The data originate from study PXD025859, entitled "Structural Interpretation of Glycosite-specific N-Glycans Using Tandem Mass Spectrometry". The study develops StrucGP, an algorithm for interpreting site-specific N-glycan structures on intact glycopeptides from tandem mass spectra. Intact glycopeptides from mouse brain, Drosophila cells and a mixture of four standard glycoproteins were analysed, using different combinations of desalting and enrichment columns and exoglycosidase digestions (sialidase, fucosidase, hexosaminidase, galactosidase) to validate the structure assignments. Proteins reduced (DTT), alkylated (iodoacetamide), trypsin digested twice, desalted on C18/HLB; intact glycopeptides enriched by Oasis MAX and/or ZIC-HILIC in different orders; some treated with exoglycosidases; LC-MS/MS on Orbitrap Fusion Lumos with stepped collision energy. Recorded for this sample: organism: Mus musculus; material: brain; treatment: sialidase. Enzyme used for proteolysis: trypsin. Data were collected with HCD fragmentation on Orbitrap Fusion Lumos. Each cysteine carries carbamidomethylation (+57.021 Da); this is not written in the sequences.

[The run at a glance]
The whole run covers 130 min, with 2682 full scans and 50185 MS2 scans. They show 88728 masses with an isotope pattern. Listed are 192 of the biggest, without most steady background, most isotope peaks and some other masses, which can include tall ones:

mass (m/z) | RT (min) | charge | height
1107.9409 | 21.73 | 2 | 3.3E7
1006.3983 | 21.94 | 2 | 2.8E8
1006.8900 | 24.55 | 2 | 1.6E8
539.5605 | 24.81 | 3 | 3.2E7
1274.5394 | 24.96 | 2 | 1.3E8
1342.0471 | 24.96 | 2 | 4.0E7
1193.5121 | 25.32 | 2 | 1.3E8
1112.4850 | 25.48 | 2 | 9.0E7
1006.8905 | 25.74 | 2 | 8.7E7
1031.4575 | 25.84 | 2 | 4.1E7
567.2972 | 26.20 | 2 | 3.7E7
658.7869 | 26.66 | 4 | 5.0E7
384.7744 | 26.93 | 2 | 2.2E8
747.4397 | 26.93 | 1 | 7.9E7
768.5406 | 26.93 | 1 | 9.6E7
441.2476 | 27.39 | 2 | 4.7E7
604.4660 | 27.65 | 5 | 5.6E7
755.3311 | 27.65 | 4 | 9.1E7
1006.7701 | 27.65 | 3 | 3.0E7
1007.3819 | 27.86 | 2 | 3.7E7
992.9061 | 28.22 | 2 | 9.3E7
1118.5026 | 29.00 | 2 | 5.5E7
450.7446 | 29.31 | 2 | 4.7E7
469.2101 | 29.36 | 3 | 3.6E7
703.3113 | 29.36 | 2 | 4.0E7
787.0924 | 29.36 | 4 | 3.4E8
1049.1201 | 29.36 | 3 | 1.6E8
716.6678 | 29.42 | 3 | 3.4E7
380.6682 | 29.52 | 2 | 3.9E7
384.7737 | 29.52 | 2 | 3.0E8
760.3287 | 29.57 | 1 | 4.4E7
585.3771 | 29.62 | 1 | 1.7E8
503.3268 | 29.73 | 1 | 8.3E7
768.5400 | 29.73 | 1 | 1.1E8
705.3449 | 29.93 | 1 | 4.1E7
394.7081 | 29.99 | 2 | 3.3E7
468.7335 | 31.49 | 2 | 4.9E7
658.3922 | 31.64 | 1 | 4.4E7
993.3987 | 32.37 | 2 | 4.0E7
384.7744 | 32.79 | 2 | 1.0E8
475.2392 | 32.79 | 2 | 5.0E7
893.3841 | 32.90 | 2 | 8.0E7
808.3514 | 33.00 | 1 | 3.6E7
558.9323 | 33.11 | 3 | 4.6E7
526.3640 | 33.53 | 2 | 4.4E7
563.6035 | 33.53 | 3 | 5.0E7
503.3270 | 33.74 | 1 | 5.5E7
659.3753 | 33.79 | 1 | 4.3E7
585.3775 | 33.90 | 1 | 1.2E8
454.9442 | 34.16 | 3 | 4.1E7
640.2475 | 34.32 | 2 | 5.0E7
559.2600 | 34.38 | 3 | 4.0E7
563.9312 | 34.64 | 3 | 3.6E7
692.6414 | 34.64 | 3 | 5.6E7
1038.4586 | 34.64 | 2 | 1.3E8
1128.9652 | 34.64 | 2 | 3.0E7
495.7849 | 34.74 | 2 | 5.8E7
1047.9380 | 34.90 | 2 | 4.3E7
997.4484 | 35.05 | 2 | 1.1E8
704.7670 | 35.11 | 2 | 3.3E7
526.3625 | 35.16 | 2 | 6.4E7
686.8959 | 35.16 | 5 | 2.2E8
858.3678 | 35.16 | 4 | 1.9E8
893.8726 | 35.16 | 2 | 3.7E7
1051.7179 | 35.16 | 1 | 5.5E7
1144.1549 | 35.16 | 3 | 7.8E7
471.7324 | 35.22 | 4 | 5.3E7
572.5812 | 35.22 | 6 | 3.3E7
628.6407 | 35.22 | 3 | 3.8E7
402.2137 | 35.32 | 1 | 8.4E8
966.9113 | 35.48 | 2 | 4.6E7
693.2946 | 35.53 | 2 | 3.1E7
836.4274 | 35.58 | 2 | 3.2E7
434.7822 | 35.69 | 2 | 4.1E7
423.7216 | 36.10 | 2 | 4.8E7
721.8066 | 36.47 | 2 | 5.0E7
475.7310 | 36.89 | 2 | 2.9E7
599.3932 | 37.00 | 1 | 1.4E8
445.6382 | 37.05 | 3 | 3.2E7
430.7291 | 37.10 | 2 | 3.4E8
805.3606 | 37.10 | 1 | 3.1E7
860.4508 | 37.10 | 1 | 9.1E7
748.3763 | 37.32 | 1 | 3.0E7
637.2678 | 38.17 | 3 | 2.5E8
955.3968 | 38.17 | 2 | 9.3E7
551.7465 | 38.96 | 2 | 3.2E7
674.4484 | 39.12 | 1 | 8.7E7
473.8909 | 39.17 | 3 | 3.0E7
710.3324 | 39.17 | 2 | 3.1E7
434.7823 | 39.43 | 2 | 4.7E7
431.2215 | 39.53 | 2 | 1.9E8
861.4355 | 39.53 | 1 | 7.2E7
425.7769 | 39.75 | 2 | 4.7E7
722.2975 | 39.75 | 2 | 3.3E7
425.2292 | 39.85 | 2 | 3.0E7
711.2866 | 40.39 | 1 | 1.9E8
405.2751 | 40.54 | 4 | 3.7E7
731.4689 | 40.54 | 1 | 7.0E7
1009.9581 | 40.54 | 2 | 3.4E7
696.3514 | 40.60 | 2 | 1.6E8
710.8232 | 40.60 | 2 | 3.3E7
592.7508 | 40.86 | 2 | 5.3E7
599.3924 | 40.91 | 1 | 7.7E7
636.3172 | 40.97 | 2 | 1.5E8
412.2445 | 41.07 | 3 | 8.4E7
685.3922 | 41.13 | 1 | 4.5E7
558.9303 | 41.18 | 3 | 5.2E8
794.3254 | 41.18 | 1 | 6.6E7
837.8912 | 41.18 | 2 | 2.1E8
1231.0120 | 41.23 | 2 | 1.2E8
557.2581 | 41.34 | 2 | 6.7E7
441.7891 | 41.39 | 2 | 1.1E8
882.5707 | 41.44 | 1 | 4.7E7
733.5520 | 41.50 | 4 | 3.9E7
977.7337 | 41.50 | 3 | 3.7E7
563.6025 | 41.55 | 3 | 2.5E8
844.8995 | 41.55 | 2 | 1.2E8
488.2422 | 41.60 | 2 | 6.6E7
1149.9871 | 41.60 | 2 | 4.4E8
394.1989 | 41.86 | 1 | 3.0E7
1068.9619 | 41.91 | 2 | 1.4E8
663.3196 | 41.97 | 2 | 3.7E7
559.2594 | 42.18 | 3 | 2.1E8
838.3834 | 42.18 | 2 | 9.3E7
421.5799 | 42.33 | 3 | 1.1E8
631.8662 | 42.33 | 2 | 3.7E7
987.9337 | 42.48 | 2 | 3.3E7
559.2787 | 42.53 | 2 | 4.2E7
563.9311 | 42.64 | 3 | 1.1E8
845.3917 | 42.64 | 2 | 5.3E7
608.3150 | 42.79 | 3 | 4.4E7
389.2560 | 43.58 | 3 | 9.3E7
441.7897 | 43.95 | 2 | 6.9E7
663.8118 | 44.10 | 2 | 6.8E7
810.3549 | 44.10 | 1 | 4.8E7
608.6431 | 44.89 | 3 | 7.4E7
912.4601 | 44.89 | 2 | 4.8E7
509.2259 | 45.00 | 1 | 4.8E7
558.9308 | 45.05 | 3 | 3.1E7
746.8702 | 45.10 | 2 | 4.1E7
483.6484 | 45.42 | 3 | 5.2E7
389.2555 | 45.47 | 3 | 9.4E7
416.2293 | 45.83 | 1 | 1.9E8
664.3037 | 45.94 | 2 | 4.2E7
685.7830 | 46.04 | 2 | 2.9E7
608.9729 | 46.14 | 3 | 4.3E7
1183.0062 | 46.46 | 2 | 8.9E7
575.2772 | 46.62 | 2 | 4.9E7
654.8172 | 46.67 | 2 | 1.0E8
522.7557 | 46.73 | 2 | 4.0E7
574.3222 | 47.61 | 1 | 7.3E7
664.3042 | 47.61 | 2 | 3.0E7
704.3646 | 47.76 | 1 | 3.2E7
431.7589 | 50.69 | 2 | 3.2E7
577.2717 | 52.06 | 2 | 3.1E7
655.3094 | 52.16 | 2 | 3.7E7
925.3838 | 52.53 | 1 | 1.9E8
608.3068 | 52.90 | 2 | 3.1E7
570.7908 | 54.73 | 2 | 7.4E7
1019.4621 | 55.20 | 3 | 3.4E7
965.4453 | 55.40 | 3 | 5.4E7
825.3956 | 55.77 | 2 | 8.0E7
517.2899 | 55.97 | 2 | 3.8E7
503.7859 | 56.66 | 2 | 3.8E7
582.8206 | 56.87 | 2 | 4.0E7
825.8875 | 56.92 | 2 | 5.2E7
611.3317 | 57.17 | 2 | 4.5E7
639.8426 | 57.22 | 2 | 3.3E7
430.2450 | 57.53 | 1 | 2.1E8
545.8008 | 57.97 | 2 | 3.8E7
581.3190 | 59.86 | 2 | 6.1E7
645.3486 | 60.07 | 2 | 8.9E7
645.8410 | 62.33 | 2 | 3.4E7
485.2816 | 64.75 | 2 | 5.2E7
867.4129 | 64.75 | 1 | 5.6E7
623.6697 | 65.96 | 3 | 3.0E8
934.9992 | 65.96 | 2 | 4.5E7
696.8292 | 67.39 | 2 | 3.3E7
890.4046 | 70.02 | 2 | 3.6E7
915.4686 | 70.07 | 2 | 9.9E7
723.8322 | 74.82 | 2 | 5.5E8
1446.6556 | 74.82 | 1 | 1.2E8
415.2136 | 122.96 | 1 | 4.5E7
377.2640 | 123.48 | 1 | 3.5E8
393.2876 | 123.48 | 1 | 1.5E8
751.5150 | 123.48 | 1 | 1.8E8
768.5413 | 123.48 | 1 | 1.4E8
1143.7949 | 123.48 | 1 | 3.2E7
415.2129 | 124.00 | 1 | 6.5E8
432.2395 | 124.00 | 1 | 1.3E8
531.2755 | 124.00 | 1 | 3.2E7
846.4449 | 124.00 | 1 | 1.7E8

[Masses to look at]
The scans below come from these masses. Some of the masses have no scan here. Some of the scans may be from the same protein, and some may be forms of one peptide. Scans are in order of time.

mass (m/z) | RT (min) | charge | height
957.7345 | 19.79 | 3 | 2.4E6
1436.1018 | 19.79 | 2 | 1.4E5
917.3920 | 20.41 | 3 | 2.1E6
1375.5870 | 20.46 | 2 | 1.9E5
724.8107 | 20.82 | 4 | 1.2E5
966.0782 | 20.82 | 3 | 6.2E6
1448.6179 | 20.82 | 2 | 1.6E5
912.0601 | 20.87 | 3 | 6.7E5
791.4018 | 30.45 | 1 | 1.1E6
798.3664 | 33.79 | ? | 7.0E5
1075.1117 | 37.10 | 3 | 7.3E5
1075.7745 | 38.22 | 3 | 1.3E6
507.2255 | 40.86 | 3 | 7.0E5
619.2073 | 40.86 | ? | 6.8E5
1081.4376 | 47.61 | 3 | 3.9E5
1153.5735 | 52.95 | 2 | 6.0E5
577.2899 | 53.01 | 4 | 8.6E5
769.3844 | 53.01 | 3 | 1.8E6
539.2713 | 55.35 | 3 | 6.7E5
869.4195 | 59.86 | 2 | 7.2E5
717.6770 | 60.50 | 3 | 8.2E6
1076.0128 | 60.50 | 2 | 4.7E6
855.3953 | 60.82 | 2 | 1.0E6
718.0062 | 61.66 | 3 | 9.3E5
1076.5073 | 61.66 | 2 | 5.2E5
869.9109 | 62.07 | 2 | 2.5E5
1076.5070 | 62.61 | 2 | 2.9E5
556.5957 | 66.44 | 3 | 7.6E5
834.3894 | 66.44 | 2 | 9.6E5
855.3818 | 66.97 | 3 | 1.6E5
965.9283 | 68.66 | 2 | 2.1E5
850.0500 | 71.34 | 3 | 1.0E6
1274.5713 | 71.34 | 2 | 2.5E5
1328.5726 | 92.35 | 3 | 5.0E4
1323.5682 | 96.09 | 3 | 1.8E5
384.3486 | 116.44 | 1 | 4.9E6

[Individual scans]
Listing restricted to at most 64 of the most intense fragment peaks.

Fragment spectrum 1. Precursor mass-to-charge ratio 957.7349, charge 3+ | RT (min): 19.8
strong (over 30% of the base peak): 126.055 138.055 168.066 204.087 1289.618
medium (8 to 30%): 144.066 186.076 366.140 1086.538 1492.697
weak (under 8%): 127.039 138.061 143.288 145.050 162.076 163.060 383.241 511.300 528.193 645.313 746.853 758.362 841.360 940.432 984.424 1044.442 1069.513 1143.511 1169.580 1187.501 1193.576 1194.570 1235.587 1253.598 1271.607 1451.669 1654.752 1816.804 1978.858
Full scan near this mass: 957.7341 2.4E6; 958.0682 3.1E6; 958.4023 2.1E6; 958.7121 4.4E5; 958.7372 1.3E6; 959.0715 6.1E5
Peptide call: TLN[+1784.6344]CSGAHVK
Match confidence: high
Alternative assignments: none
Fragment annotation: y3 383.241, y5 511.300, y7 758.362, b8 841.360, b9 940.432, ox HexNAc fragment 138.055, ox HexNAc fragment 144.066, ox HexNAc-2H2O 168.066, ox HexNAc-H2O 186.076, ox HexNAc 204.087, ox HexHexNAc 366.140, ox Hex2HexNAc 528.193, Y1++ 645.313, Y2++ 746.853, Y0 1086.538, Y1 1289.618, Y2 1492.697, Y3 1654.752, Y4 1816.804, Y5 1978.858

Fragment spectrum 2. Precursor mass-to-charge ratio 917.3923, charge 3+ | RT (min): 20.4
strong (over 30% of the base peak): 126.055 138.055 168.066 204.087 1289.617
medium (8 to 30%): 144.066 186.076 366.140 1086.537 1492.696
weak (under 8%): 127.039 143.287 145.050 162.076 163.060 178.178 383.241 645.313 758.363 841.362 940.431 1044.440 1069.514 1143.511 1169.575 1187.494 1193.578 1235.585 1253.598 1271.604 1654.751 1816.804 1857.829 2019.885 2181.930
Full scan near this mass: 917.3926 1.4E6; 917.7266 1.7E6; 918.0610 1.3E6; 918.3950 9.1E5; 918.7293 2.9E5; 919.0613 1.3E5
Peptide call: TLN[+1663.6082]CSGAHVK
Match confidence: high
Alternative assignments: none
Fragment annotation: y3 383.241, y7 758.363, b8 841.362, b9 940.431, ox HexNAc fragment 138.055, ox HexNAc fragment 144.066, ox HexNAc-2H2O 168.066, ox HexNAc-H2O 186.076, ox HexNAc 204.087, ox HexHexNAc 366.140, Y1++ 645.313, Y0 1086.537, Y1 1289.617, Y2 1492.696, Y3 1654.751, Y4 1816.804

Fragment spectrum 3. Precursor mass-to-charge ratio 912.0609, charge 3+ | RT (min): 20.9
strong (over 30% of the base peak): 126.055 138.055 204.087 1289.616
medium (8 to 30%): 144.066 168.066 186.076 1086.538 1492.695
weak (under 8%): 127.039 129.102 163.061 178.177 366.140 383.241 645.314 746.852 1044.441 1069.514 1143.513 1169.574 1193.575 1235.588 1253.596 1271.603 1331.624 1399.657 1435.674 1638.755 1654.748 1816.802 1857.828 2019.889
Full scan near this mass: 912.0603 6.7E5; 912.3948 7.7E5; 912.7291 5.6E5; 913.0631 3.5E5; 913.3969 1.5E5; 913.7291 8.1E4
Peptide call: no confident match

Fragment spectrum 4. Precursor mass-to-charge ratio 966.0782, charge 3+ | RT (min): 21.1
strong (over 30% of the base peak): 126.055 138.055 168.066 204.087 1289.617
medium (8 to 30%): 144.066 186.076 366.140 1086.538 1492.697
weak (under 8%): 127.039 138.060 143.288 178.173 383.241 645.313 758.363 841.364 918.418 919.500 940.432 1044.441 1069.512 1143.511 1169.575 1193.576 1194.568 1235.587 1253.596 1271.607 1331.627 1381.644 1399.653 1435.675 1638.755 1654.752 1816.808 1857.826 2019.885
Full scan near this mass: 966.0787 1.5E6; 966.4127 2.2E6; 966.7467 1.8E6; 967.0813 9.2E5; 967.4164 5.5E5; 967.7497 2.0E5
Peptide call: TLN[+1809.6661]CSGAHVK
Match confidence: high
Alternative assignments: none
Fragment annotation: y3 383.241, y7 758.363, b8 841.364, b9 940.432, ox HexNAc fragment 138.055, ox HexNAc fragment 144.066, ox HexNAc-2H2O 168.066, ox HexNAc-H2O 186.076, ox HexNAc 204.087, ox HexHexNAc 366.140, Y1++ 645.313, Y0 1086.538, Y1 1289.617, Y1+Fuc 1435.675, Y2 1492.697, Y2+Fuc 1638.755, Y3 1654.752, Y4 1816.808

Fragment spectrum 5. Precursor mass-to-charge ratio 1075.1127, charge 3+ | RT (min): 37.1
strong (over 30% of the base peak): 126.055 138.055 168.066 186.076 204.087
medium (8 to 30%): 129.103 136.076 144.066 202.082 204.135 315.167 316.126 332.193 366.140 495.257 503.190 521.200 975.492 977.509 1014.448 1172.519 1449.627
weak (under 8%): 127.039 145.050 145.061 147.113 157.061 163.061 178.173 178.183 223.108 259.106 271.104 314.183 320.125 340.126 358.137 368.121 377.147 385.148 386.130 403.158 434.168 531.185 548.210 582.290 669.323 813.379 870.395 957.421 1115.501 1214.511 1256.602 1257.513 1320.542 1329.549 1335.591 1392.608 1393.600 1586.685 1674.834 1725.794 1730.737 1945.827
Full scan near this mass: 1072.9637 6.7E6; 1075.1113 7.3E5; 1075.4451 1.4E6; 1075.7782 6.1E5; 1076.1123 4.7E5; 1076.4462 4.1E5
Peptide call: SGGNSYGSSGSSSYNTGSHGGYGTGSGGSSSYQGK
Match confidence: very high
Alternative assignments: none
Fragment annotation: y1 147.113, y2 204.135, y3 332.193, y4 495.257, y5 582.290, y6 669.323, y8 813.379, y9 870.395, y10 957.421, y11 1014.448, y12 1115.501, y13 1172.519, y14 1335.591, y15 1392.608, y16 1449.627, y17 1586.685, y19 1730.737, y21 1945.827, y27++ 1257.513, y29++ 1329.549, b2 145.061, b3 202.082, b4 316.126, b5 403.158, y1-H2O 129.103, y3-H2O 314.183, y3-NH3 315.167, y29-H2O++ 1320.542, b5-H2O 385.148, b5-NH3 386.130, b6-H2O 548.210, internal GNS 259.106, imm Y 136.076, y15 M+1 1393.600

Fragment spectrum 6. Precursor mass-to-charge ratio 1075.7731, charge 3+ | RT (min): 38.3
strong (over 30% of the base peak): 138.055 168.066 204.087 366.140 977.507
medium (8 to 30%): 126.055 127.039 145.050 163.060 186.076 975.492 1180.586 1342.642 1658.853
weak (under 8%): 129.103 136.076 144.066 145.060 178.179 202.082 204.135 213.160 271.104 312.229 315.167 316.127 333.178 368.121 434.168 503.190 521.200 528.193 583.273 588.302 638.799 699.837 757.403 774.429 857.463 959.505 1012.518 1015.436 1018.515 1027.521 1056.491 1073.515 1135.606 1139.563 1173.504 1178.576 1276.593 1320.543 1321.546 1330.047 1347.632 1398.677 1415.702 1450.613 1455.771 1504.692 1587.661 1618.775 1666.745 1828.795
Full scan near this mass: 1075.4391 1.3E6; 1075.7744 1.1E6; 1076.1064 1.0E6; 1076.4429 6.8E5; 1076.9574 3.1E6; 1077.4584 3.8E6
Peptide call: SGGNSYGSSGSSSYNTGSHGGYGTGSGGSSSYQ[+0.9840]GK as its M+1 isotope
Match confidence: high
Alternative assignments: none
Fragment annotation: y2 204.135, y3 333.178, y5 583.273, y11 1015.436, y13 1173.504, y16 1450.613, y17 1587.661, y29++ 1330.047, b2 145.060, b3 202.082, b4 316.127, y1-H2O 129.103, y3-H2O 315.167, imm Y 136.076

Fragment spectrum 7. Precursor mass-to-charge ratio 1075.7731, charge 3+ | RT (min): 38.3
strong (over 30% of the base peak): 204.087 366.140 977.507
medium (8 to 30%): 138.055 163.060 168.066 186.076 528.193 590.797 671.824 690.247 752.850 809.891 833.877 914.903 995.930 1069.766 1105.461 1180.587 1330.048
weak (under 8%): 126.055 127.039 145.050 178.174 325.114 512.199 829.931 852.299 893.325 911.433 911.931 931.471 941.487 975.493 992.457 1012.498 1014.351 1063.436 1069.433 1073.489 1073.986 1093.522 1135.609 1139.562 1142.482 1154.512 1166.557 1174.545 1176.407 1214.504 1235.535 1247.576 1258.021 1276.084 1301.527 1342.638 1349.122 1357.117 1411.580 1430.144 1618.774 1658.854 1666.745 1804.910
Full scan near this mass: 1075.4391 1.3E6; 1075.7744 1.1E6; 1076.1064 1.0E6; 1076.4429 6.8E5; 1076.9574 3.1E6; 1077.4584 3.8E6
Peptide call: SGGNSYGSSGSSSYNTGSHGGYGTGSGGSSSYQ[+0.9840]GK as its M+1 isotope
Match confidence: very low
Alternative assignments: SGGN[+0.9840]SYGSSGSSSYN[+0.9840]TGSHGGYGTGSGGSSSYQGK - very low
Fragment annotation under the best match: y24++ 1142.482, y26++ 1214.504, y27++ 1258.021, y28++ 1301.527, y29++ 1330.048, y30++ 1411.580, p-H2O+++ 1069.433, p-NH3+++ 1069.766

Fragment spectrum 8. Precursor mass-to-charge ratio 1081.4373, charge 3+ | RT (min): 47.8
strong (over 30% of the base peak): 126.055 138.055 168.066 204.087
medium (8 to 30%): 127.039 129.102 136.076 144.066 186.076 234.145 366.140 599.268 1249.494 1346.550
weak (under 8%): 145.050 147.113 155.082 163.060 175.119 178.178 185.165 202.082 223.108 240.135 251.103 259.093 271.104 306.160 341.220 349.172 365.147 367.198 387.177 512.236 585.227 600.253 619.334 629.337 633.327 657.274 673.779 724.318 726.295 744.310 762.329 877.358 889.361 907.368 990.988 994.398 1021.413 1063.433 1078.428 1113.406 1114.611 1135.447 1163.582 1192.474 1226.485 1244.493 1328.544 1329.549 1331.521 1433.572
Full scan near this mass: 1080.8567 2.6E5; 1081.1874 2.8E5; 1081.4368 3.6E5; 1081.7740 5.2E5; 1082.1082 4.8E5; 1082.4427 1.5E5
Peptide call: GYGHGQGSYSSYSNSYNSPGGGGGSDYSYDSK
Match confidence: very high
Alternative assignments: none
Fragment annotation: y1 147.113, y2 234.145, y3 349.172, y4 512.236, y5 599.268, y6 762.329, y7 877.358, y9 1021.413, y10 1078.428, y11 1135.447, y12 1192.474, y13 1249.494, y14 1346.550, y14++ 673.779, y15 1433.572, b6 600.253, b7 657.274, b8 744.310, b9 907.368, b10 994.398, b12 1244.493, b13 1331.521, y1-H2O 129.102, y14-H2O 1328.544, b8-H2O 726.295, b9-H2O 889.361, b11-H2O 1063.433, b12-H2O 1226.485, internal GGS 202.082, internal YSN 365.147, imm Y 136.076, y14-H2O M+1 1329.549

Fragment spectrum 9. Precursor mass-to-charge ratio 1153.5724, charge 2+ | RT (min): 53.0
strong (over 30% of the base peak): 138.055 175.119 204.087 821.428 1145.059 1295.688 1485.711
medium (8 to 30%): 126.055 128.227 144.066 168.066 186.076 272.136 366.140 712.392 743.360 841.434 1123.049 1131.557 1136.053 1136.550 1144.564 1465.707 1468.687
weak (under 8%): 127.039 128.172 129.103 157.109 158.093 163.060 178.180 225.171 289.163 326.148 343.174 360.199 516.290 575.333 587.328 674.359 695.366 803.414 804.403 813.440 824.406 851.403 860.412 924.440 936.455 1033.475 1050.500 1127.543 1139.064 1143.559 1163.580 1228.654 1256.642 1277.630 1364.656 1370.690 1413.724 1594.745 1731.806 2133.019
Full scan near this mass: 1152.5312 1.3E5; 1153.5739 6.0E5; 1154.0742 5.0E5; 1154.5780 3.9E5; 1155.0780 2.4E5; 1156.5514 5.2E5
Peptide call: RLTGFHETSNINDFSAGVANR
Match confidence: very high
Alternative assignments: none
Fragment annotation: y1 175.119, y2 289.163, y3 360.199, y5 516.290, y6 587.328, y7 674.359, y8 821.428, y9 936.455, y10 1050.500, y11 1163.580, y12 1277.630, y13 1364.656, y14 1465.707, y15 1594.745, y16 1731.806, b5 575.333, b6 712.392, b7 841.434, b10 1143.559, b11 1256.642, b12 1370.690, b13 1485.711, b13++ 743.360, b15++ 860.412, b17++ 924.440, y1-H2O 157.109, y1-NH3 158.093, y2-NH3 272.136, y3-NH3 343.174, y8-H2O 803.414, y8-NH3 804.403, y10-NH3 1033.475, y20-NH3 2133.019, b6-NH3 695.366, b7-NH3 824.406, b13-NH3 1468.687, b15-H2O++ 851.403, a7 813.440, a11 1228.654, p-H2O++ 1144.564, p-NH3++ 1145.059

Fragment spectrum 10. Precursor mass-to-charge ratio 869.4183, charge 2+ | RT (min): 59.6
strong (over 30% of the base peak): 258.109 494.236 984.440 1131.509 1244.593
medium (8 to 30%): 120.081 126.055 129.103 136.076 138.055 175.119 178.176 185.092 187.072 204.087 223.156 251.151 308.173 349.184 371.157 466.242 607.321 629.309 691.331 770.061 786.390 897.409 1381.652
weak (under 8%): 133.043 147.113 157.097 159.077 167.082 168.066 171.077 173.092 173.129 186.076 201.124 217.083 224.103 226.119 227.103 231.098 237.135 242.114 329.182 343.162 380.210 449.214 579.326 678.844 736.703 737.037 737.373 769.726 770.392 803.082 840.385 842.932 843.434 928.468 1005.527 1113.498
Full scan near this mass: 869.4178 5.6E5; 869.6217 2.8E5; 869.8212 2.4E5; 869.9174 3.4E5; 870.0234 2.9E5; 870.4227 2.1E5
Peptide call: ADAVHLFSGSQFESSR
Match confidence: very high
Alternative assignments: none
Fragment annotation: y1 175.119, y3 349.184, y7 840.385, y8 897.409, y9 984.440, y10 1131.509, y11 1244.593, y12 1381.652, y12++ 691.331, b2 187.072, b3 258.109, b5 494.236, b6 607.321, y10-H2O 1113.498, a2 159.077, a5 466.242, a6 579.326, internal ES 217.083, internal HL-CO 223.156, internal VH 237.135, internal HL 251.151, internal AVH 308.173, imm F 120.081

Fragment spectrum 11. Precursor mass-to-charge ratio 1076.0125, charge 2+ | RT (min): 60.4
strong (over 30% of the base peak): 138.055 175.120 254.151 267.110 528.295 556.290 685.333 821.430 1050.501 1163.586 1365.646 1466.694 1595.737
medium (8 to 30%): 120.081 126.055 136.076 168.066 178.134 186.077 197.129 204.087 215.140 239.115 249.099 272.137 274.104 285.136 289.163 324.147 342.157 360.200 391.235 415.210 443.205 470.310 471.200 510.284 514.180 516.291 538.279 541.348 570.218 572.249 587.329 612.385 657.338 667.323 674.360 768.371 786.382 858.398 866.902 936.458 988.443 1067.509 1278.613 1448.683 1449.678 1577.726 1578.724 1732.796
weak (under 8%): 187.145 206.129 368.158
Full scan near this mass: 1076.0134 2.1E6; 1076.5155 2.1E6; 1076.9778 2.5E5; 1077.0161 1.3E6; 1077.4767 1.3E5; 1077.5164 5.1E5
Compared with scan 9, the neutral mass is about 155.12 Da lighter. Recurring here: scan 9's y3, y5, y6, y7, y8, y9, y10 and y11. Shifted by that mass: that scan's b10 to 988.443 (b9 here).
Peptide call: LTGFHETSN[+0.9840]INDFSAGVANR
Match confidence: very high
Alternative assignments: none
Fragment annotation: y1 175.120, y2 289.163, y3 360.200, y5 516.291, y6 587.329, y7 674.360, y8 821.430, y9 936.458, y10 1050.501, y11 1163.586, y12 1278.613, y13 1365.646, y14 1466.694, y15 1595.737, y16 1732.796, y16++ 866.902, b2 215.140, b5 556.290, b6 685.333, b7 786.382, b9 988.443, y2-NH3 272.137, y7-NH3 657.338, y14-H2O 1448.683, y14-NH3 1449.678, y15-H2O 1577.726, y15-NH3 1578.724, b2-H2O 197.129, b3-H2O 254.151, b5-H2O 538.279, b6-H2O 667.323, b7-H2O 768.371, a2 187.145, a5 528.295, p-NH3++ 1067.509, internal HE-CO 239.115, internal HE-H2O 249.099, internal HE 267.110, internal FH 285.136, internal GFH 342.157, internal HET 368.158, internal TGFH 443.205, internal GFHE 471.200, imm F 120.081

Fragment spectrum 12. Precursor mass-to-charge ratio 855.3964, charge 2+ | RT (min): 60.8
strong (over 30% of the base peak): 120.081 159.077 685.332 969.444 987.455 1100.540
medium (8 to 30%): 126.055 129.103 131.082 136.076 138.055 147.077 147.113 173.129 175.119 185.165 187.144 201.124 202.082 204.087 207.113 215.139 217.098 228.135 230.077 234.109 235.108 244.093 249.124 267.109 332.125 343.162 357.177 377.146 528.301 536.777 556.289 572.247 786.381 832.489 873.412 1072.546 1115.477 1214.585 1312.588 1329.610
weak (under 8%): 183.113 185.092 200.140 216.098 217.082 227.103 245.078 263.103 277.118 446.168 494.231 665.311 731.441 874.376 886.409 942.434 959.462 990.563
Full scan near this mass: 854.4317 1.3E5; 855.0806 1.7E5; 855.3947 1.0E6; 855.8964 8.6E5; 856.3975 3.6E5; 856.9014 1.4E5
Compared with scan 11, the neutral mass is about 441.23 Da lighter. Shared peaks include that scan's b2, b5, b6 and b7.
Peptide call: LTGFHETSNINDFSAG
Match confidence: very high
Alternative assignments: none
Fragment annotation: y2 147.077, y3 234.109, b2 215.139, b5 556.289, b6 685.332, b7 786.381, b8 873.412, b9 987.455, b9++ 494.231, b10 1100.540, b11 1214.585, b12 1329.610, b12++ 665.311, y3-H2O 216.098, b9-H2O 969.444, b12-NH3 1312.588, a2 187.144, a9 959.462, a10 1072.546, internal TG-CO 131.082, internal TG 159.077, internal NI-CO 200.140, internal SN 202.082, internal FS-CO 207.113, internal FS-H2O 217.098, internal NI 228.135, internal ND 230.077, internal FS 235.108, internal DF 263.103, internal HE 267.109, internal IND 343.162, internal NDF 377.146, imm F 120.081

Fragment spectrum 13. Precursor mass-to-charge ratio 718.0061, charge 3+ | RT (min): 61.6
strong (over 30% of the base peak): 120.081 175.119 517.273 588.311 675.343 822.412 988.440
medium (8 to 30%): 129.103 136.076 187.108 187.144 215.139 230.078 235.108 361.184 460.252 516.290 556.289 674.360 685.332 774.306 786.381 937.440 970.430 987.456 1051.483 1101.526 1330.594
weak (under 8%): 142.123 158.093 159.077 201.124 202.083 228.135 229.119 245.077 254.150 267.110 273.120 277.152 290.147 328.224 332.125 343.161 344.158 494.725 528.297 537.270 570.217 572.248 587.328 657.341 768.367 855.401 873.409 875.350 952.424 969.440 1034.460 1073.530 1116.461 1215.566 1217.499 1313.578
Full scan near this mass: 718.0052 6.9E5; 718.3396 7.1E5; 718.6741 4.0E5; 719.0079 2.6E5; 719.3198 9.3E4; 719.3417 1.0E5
Compared with scan 11, this peptide measures about 0.99 Da heavier. Recurring here: that scan's b2, b5, b6, b7, b9 and y1. Moved by the same mass: that scan's y2 to 290.147, y3 to 361.184, y5 to 517.273, y6 to 588.311, y7 to 675.343.
Peptide call: LTGFHETSN[+0.9840]INDFSAGVAN[+0.9840]R
Match confidence: very high
Alternative assignments: none
Fragment annotation: y1 175.119, y2 290.147, y3 361.184, y4 460.252, y5 517.273, y6 588.311, y7 675.343, y8 822.412, y9 937.440, y10 1051.483, y18++ 969.440, b2 215.139, b5 556.289, b6 685.332, b7 786.381, b8 873.409, b9 988.440, b9++ 494.725, b10 1101.526, b11 1215.566, b12 1330.594, y1-NH3 158.093, y2-NH3 273.120, y3-NH3 344.158, y10-NH3 1034.460, b3-H2O 254.150, b7-H2O 768.367, b8-H2O 855.401, b9-H2O 970.430, b12-NH3 1313.578, a2 187.144, a5 528.297, a6 657.341, a10 1073.530, internal TG 159.077, internal N[+0.9840]I-CO 201.124, internal ND-CO 202.083, internal IN 228.135, internal N[+0.9840]I 229.119, internal ND 230.078, internal FS 235.108, internal HE 267.110, internal N[+0.9840]IN 343.161, imm F 120.081

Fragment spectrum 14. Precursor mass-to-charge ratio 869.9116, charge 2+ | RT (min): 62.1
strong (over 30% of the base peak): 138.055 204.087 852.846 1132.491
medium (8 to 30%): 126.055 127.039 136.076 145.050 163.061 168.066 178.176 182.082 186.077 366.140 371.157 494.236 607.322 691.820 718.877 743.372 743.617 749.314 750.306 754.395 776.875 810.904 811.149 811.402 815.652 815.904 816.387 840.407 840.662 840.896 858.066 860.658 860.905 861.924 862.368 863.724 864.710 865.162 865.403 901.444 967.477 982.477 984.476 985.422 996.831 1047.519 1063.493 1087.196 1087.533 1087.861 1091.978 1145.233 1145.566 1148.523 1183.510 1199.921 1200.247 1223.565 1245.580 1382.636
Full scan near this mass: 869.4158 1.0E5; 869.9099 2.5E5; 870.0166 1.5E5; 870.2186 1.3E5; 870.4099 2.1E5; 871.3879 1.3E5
Compared with scan 10, the neutral mass is about 0.99 Da heavier. Recurring here: scan 10's b5 and b6. Shifted by that mass, divided by the ion's charge: that scan's y9 to 985.422, y10 to 1132.491, y11 to 1245.580, y12 to 1382.636, y12++ to 691.820.
Peptide call: ADAVHLFSGSQ[+0.9840]FESSR
Match confidence: moderate
Alternative assignments: none
Fragment annotation: y9 985.422, y10 1132.491, y11 1245.580, y12 1382.636, y12++ 691.820, y14++ 776.875, b5 494.236, b6 607.322, b7 754.395, p-H2O++ 860.905

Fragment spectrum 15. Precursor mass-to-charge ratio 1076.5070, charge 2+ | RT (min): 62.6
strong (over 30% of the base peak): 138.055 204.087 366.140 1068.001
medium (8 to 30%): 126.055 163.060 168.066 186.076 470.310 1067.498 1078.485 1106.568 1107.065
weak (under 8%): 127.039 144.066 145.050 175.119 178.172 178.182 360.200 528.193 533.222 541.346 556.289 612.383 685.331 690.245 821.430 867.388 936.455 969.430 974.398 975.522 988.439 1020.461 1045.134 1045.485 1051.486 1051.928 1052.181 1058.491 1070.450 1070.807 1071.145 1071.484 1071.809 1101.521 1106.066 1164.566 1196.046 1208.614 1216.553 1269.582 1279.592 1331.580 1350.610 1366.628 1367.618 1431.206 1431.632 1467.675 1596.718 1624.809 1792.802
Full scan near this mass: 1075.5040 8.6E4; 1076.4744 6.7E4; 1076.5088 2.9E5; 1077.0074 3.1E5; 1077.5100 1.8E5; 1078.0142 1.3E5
The same neutral mass as scan 13, in a different charge state. A modification may sit on another residue here, which would move the fragments between the two sites. Shared peaks include that scan's b5, b6, b9, b10, y1, y10 and y18++.
Peptide call: LTGFHETSN[+0.9840]IN[+0.9840]DFSAGVANR
Match confidence: very high
Alternative assignments: none
Fragment annotation: y1 175.119, y3 360.200, y8 821.430, y9 936.455, y10 1051.486, y11 1164.566, y12 1279.592, y13 1366.628, y14 1467.675, y15 1596.718, y16++ 867.388, y18++ 969.430, b5 556.289, b6 685.331, b9 988.439, b10 1101.521, b11 1216.553, b12 1331.580, b17 1792.802, p-H2O++ 1067.498, p-H2O++ M+1 1068.001

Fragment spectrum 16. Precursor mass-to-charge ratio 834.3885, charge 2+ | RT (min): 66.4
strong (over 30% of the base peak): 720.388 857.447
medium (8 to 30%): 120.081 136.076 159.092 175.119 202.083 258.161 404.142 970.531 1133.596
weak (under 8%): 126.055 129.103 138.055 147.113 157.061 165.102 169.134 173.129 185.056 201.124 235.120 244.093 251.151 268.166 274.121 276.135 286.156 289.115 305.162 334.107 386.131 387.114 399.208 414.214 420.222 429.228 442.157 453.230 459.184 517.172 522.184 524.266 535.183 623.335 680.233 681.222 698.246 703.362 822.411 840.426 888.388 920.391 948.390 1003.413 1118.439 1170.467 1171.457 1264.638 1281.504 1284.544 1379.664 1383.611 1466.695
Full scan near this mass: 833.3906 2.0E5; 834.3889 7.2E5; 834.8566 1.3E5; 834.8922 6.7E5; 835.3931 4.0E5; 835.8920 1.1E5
Peptide call: SNSDMYLHPVAMFR
Match confidence: very high
Alternative assignments: none
Fragment annotation: y1 175.119, y3 453.230, y4 524.266, y5 623.335, y6 720.388, y7 857.447, y7++ 429.228, y8 970.531, y9 1133.596, y10 1264.638, y11 1379.664, y12 1466.695, b2 202.083, b3 289.115, b4 404.142, b5 535.183, b6 698.246, b8 948.390, y2-NH3 305.162, y6-NH3 703.362, y7-NH3 840.426, b2-NH3 185.056, b4-H2O 386.131, b4-NH3 387.114, b5-H2O 517.172, b6-H2O 680.233, b6-NH3 681.222, a8 920.391, internal HP 235.120, internal LH 251.151, internal PVA 268.166, internal SDM 334.107, internal PVAM 399.208, internal YLH 414.214, imm F 120.081, imm Y 136.076

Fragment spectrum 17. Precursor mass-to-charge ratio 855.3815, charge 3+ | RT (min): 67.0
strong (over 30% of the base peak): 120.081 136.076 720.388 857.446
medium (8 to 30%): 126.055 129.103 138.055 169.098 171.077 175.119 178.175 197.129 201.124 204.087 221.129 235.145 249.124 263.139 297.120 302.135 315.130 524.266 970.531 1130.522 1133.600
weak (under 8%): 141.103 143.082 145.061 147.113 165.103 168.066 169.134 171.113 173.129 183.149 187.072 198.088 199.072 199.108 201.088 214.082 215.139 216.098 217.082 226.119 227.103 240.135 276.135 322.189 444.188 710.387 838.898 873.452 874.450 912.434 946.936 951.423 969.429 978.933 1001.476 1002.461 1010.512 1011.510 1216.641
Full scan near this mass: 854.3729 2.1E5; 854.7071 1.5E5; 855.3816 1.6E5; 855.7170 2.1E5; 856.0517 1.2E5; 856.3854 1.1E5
Relative to scan 16, the neutral mass is about 896.36 Da heavier. Recurring here: that scan's y1, y4, y6, y7, y8 and y9.
Peptide call: GSSTFQSEGSNSDM[+15.9949]YLHPVAMFR
Match confidence: high
Alternative assignments: none
Fragment annotation: y1 175.119, y2 322.189, y4 524.266, y6 720.388, y7 857.446, y8 970.531, y9 1133.600, y17++ 978.933, b2 145.061, y17-CH4SO++ 946.936, b3-H2O 214.082, b4-H2O 315.130, internal PV-CO 169.134, internal VA 171.113, internal EG 187.072, internal PV 197.129, internal QS-H2O 198.088, internal SE-H2O 199.072, internal QS 216.098, internal SE 217.082, internal TF-CO 221.129, internal TF 249.124, internal FQ 276.135, imm F 120.081, imm Y 136.076

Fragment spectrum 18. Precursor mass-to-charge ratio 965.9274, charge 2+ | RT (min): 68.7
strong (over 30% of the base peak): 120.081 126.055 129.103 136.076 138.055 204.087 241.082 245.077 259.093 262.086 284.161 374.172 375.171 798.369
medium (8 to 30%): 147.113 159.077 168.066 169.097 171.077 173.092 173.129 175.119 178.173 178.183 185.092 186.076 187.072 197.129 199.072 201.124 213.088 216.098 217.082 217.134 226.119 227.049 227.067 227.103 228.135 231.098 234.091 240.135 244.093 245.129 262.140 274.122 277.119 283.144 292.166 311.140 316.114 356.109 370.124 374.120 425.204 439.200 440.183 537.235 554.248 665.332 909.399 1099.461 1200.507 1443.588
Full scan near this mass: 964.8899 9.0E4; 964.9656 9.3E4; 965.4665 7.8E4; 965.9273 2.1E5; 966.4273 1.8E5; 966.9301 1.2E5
Peptide call: TCLLNETGDEPFQ[+0.9840]YKN[+0.9840]
Match confidence: very high
Alternative assignments: none
Fragment annotation: y2 262.140, y3 425.204, y4 554.248, y6 798.369, y9 1099.461, y10 1200.507, y12 1443.588, b2 262.086, b3 375.171, y7-H2O 909.399, a2 234.091, internal EPF 374.172, internal FQ[+0.9840]Y 440.183, internal PFQ[+0.9840]Y 537.235, internal PFQ[+0.9840]YK 665.332, imm F 120.081, imm Y 136.076

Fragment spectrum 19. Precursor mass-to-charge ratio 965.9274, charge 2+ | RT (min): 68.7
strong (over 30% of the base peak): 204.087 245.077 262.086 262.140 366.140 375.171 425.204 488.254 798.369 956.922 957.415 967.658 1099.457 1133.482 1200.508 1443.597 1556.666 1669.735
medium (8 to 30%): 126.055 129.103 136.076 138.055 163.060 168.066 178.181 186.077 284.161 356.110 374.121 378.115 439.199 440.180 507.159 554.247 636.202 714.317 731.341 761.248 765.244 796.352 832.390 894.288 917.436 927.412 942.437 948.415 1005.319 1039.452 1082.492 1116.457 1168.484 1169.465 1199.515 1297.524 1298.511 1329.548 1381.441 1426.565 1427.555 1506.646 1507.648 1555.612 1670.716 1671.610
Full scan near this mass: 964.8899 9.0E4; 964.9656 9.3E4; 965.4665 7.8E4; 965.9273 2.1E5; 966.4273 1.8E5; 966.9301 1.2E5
The same precursor as scan 18 and at about the same time. Shared peaks include scan 18's b3, y2, y3, y4, y6, y9, y10 and y12.
Peptide call: TCLLNETGDEPFQ[+0.9840]YKN[+0.9840]
Match confidence: very high
Alternative assignments: none
Fragment annotation: y2 262.140, y3 425.204, y4 554.247, y6 798.369, y7 927.412, y9 1099.457, y10 1200.508, y11 1329.548, y12 1443.597, y13 1556.666, b2 262.086, b3 375.171, b4 488.254, b6 731.341, b7 832.390, b10 1133.482, b13 1506.646, y12-NH3 1426.565, b6-NH3 714.317, b10-NH3 1116.457, p-H2O++ 956.922, p-NH3++ 957.415, internal DE 245.077, internal FQ[+0.9840]Y 440.180, imm Y 136.076, b13 M+1 1507.648

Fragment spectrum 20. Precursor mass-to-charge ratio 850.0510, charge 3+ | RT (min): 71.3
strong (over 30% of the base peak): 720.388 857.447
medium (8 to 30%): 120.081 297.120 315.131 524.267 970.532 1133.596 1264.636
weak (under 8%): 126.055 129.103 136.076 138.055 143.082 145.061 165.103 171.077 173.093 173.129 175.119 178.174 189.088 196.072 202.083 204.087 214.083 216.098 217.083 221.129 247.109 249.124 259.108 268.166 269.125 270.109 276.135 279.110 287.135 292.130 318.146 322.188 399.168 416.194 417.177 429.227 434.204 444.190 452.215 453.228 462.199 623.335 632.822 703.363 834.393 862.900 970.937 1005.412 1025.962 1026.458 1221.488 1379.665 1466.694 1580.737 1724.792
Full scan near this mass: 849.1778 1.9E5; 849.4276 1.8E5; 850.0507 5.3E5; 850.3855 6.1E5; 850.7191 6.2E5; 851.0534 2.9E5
Compared with scan 17, this peptide measures about 15.99 Da lighter. Recurring here: scan 17's b2, y1, y2, y4, y6, y7, y8 and y9. Moved by the same mass, divided by the ion's charge: scan 17's y17++ to 970.937.
Peptide call: GSSTFQSEGSNSDMYLHPVAMFR
Match confidence: very high
Alternative assignments: none
Fragment annotation: y1 175.119, y2 322.188, y3 453.228, y4 524.267, y5 623.335, y6 720.388, y7 857.447, y7++ 429.227, y8 970.532, y9 1133.596, y10 1264.636, y10++ 632.822, y11 1379.665, y12 1466.694, y13 1580.737, y14++ 834.393, y15 1724.792, y15++ 862.900, y17++ 970.937, b2 145.061, y6-NH3 703.363, y18-H2O++ 1025.962, y18-NH3++ 1026.458, b3-H2O 214.083, b4-H2O 315.131, b5-H2O 462.199, internal ST-H2O 171.077, internal ST 189.088, internal SN 202.083, internal QS 216.098, internal SE 217.083, internal TF-CO 221.129, internal TF 249.124, internal PVA 268.166, internal FQ 276.135, imm F 120.081, imm Y 136.076

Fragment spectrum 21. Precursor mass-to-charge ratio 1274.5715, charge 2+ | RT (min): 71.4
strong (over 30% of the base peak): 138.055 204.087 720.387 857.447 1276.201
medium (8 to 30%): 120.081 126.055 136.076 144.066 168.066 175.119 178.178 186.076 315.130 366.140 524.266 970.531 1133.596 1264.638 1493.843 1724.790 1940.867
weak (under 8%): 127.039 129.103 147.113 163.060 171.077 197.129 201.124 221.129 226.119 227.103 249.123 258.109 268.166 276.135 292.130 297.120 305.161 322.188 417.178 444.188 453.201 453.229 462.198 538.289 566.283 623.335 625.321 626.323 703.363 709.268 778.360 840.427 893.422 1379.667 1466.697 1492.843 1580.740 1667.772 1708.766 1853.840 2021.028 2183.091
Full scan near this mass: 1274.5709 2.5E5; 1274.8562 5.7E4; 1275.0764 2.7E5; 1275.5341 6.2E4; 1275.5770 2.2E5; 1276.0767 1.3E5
The same neutral mass as scan 20, in a different charge state and at about the same time. Shared peaks include that scan's y7, y8, y9, y10, y11, y12, y13 and y15.
Peptide call: GSSTFQSEGSNSDMYLHPVAMFR
Match confidence: very high
Alternative assignments: none
Fragment annotation: y1 175.119, y2 322.188, y3 453.229, y4 524.266, y5 623.335, y6 720.387, y7 857.447, y8 970.531, y9 1133.596, y10 1264.638, y11 1379.667, y12 1466.697, y13 1580.740, y14 1667.772, y15 1724.790, y16 1853.840, y17 1940.867, y2-NH3 305.161, y6-NH3 703.363, y7-NH3 840.427, b4-H2O 315.130, b5-H2O 462.198, internal PV 197.129, internal TF-CO 221.129, internal TF 249.123, internal PVA 268.166, internal FQ 276.135, imm F 120.081, imm Y 136.076

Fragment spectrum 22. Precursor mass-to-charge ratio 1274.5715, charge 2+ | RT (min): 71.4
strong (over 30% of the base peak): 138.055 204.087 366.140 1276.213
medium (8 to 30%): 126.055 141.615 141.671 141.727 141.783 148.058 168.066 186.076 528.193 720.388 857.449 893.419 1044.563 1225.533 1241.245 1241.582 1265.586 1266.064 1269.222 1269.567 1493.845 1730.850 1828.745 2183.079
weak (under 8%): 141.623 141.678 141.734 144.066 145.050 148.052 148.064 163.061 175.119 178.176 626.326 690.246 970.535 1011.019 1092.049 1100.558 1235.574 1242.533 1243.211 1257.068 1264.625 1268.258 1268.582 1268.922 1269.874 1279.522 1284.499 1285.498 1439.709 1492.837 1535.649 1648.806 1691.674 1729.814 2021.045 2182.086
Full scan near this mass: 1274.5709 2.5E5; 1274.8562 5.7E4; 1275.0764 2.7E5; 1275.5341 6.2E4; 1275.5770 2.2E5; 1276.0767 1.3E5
The same precursor as scan 21 and at about the same time. Recurring here: scan 21's y1, y6, y7, y8 and y10.
Peptide call: GSSTFQSEGSNSDMYLHPVAMFR
Match confidence: low
Alternative assignments: none
Fragment annotation: y1 175.119, y6 720.388, y7 857.449, y8 970.535, y10 1264.625, b13 1284.499, b16 1691.674, b17 1828.745, p-NH3++ 1266.064, b13 M+1 1285.498

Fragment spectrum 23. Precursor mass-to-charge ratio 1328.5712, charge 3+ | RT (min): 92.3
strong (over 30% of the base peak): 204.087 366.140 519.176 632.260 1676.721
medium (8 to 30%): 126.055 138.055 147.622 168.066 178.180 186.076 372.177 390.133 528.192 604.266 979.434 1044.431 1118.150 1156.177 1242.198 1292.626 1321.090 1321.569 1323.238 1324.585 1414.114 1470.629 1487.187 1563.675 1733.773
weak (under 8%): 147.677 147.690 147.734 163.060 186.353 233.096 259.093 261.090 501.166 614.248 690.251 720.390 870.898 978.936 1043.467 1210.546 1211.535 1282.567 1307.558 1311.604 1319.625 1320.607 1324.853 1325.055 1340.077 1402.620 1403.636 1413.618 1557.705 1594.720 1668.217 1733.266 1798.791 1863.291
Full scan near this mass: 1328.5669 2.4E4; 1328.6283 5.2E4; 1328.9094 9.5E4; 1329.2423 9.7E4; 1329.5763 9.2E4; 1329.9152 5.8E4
Peptide call: no reliable match

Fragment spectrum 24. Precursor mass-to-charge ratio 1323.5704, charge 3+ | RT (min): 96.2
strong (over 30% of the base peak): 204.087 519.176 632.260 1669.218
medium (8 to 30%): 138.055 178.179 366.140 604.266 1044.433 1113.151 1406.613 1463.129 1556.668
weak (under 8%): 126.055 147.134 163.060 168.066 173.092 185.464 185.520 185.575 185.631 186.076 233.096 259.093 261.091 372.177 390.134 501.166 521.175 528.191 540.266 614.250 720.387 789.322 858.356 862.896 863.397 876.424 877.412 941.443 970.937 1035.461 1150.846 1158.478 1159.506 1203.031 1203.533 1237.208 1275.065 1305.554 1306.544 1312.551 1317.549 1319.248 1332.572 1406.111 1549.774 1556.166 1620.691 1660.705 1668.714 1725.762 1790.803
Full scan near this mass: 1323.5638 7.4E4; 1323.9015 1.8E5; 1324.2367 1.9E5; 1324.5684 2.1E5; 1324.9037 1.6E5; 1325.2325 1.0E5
Peptide call: no peptide assigned

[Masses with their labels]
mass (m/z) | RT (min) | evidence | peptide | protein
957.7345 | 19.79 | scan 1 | TLN[+1784.6344]CSGAHVK | Adam22
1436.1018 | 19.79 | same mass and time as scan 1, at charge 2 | TLN[+1784.6344]CSGAHVK | Adam22
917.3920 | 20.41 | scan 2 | TLN[+1663.6082]CSGAHVK | Adam22
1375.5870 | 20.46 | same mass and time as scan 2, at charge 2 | TLN[+1663.6082]CSGAHVK | Adam22
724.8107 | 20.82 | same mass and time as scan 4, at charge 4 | TLN[+1809.6661]CSGAHVK | Adam22
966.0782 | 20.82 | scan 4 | TLN[+1809.6661]CSGAHVK | Adam22
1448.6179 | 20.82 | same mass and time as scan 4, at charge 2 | TLN[+1809.6661]CSGAHVK | Adam22
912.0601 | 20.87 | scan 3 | not assigned | -
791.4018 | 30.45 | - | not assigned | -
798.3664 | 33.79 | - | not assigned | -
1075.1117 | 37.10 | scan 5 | SGGNSYGSSGSSSYNTGSHGGYGTGSGGSSSYQGK | Ilf3
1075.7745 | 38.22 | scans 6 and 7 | SGGNSYGSSGSSSYNTGSHGGYGTGSGGSSSYQ[+0.9840]GK as its M+1 isotope | Ilf3
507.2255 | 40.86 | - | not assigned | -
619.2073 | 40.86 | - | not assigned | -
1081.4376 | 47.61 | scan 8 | GYGHGQGSYSSYSNSYNSPGGGGGSDYSYDSK | Ilf3
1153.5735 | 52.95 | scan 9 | RLTGFHETSNINDFSAGVANR | Glul
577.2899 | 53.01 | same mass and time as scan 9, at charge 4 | RLTGFHETSNINDFSAGVANR | Glul
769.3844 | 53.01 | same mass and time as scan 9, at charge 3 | RLTGFHETSNINDFSAGVANR | Glul
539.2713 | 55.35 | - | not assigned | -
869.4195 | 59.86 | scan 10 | ADAVHLFSGSQFESSR | Adam22
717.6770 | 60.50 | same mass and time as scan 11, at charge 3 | LTGFHETSN[+0.9840]INDFSAGVANR | Glul
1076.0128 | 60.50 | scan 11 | LTGFHETSN[+0.9840]INDFSAGVANR | Glul
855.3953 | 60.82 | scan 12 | LTGFHETSNINDFSAG | Glul
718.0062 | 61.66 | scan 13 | LTGFHETSN[+0.9840]INDFSAGVAN[+0.9840]R | Glul
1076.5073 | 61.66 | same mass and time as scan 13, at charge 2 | LTGFHETSN[+0.9840]INDFSAGVAN[+0.9840]R | Glul
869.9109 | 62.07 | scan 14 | ADAVHLFSGSQ[+0.9840]FESSR (uncertain) | Adam22, if the peptide is right
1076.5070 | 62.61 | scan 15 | LTGFHETSN[+0.9840]IN[+0.9840]DFSAGVANR | Glul
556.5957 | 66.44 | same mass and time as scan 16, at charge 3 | SNSDMYLHPVAMFR | Glul
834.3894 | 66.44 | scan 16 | SNSDMYLHPVAMFR | Glul
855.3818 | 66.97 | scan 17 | GSSTFQSEGSNSDM[+15.9949]YLHPVAMFR | Glul
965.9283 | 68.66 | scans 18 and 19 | TCLLNETGDEPFQ[+0.9840]YKN[+0.9840] | Glul
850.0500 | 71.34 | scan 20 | GSSTFQSEGSNSDMYLHPVAMFR | Glul
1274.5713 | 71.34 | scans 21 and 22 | GSSTFQSEGSNSDMYLHPVAMFR | Glul
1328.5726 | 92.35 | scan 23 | not assigned | -
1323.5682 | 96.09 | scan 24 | not assigned | -
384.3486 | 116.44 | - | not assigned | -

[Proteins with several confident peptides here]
- Scans 1, 2, 4 and 10: 2 peptides of Disintegrin and metalloproteinase domain-containing protein 22 (Adam22, Q9R1V6). These scans cover residues 322-337 and 630-639 of its 904 residues. Scan 14 may belong here too.
- Scans 5, 6 and 8: 2 peptides of Interleukin enhancer-binding factor 3 (Ilf3, Q9Z1X4). These scans cover residues 777-808 and 818-852 of its 898 residues. Scan 7 may belong here too.
- Scans 9, 11, 12, 13, 15, 16, 17, 18, 19, 20 and 21: 6 peptides of Glutamine synthetase (Glul, P15105). These scans cover residues 64-86, 299-319 and 358-373 of its 373 residues. Scan 22 may belong here too.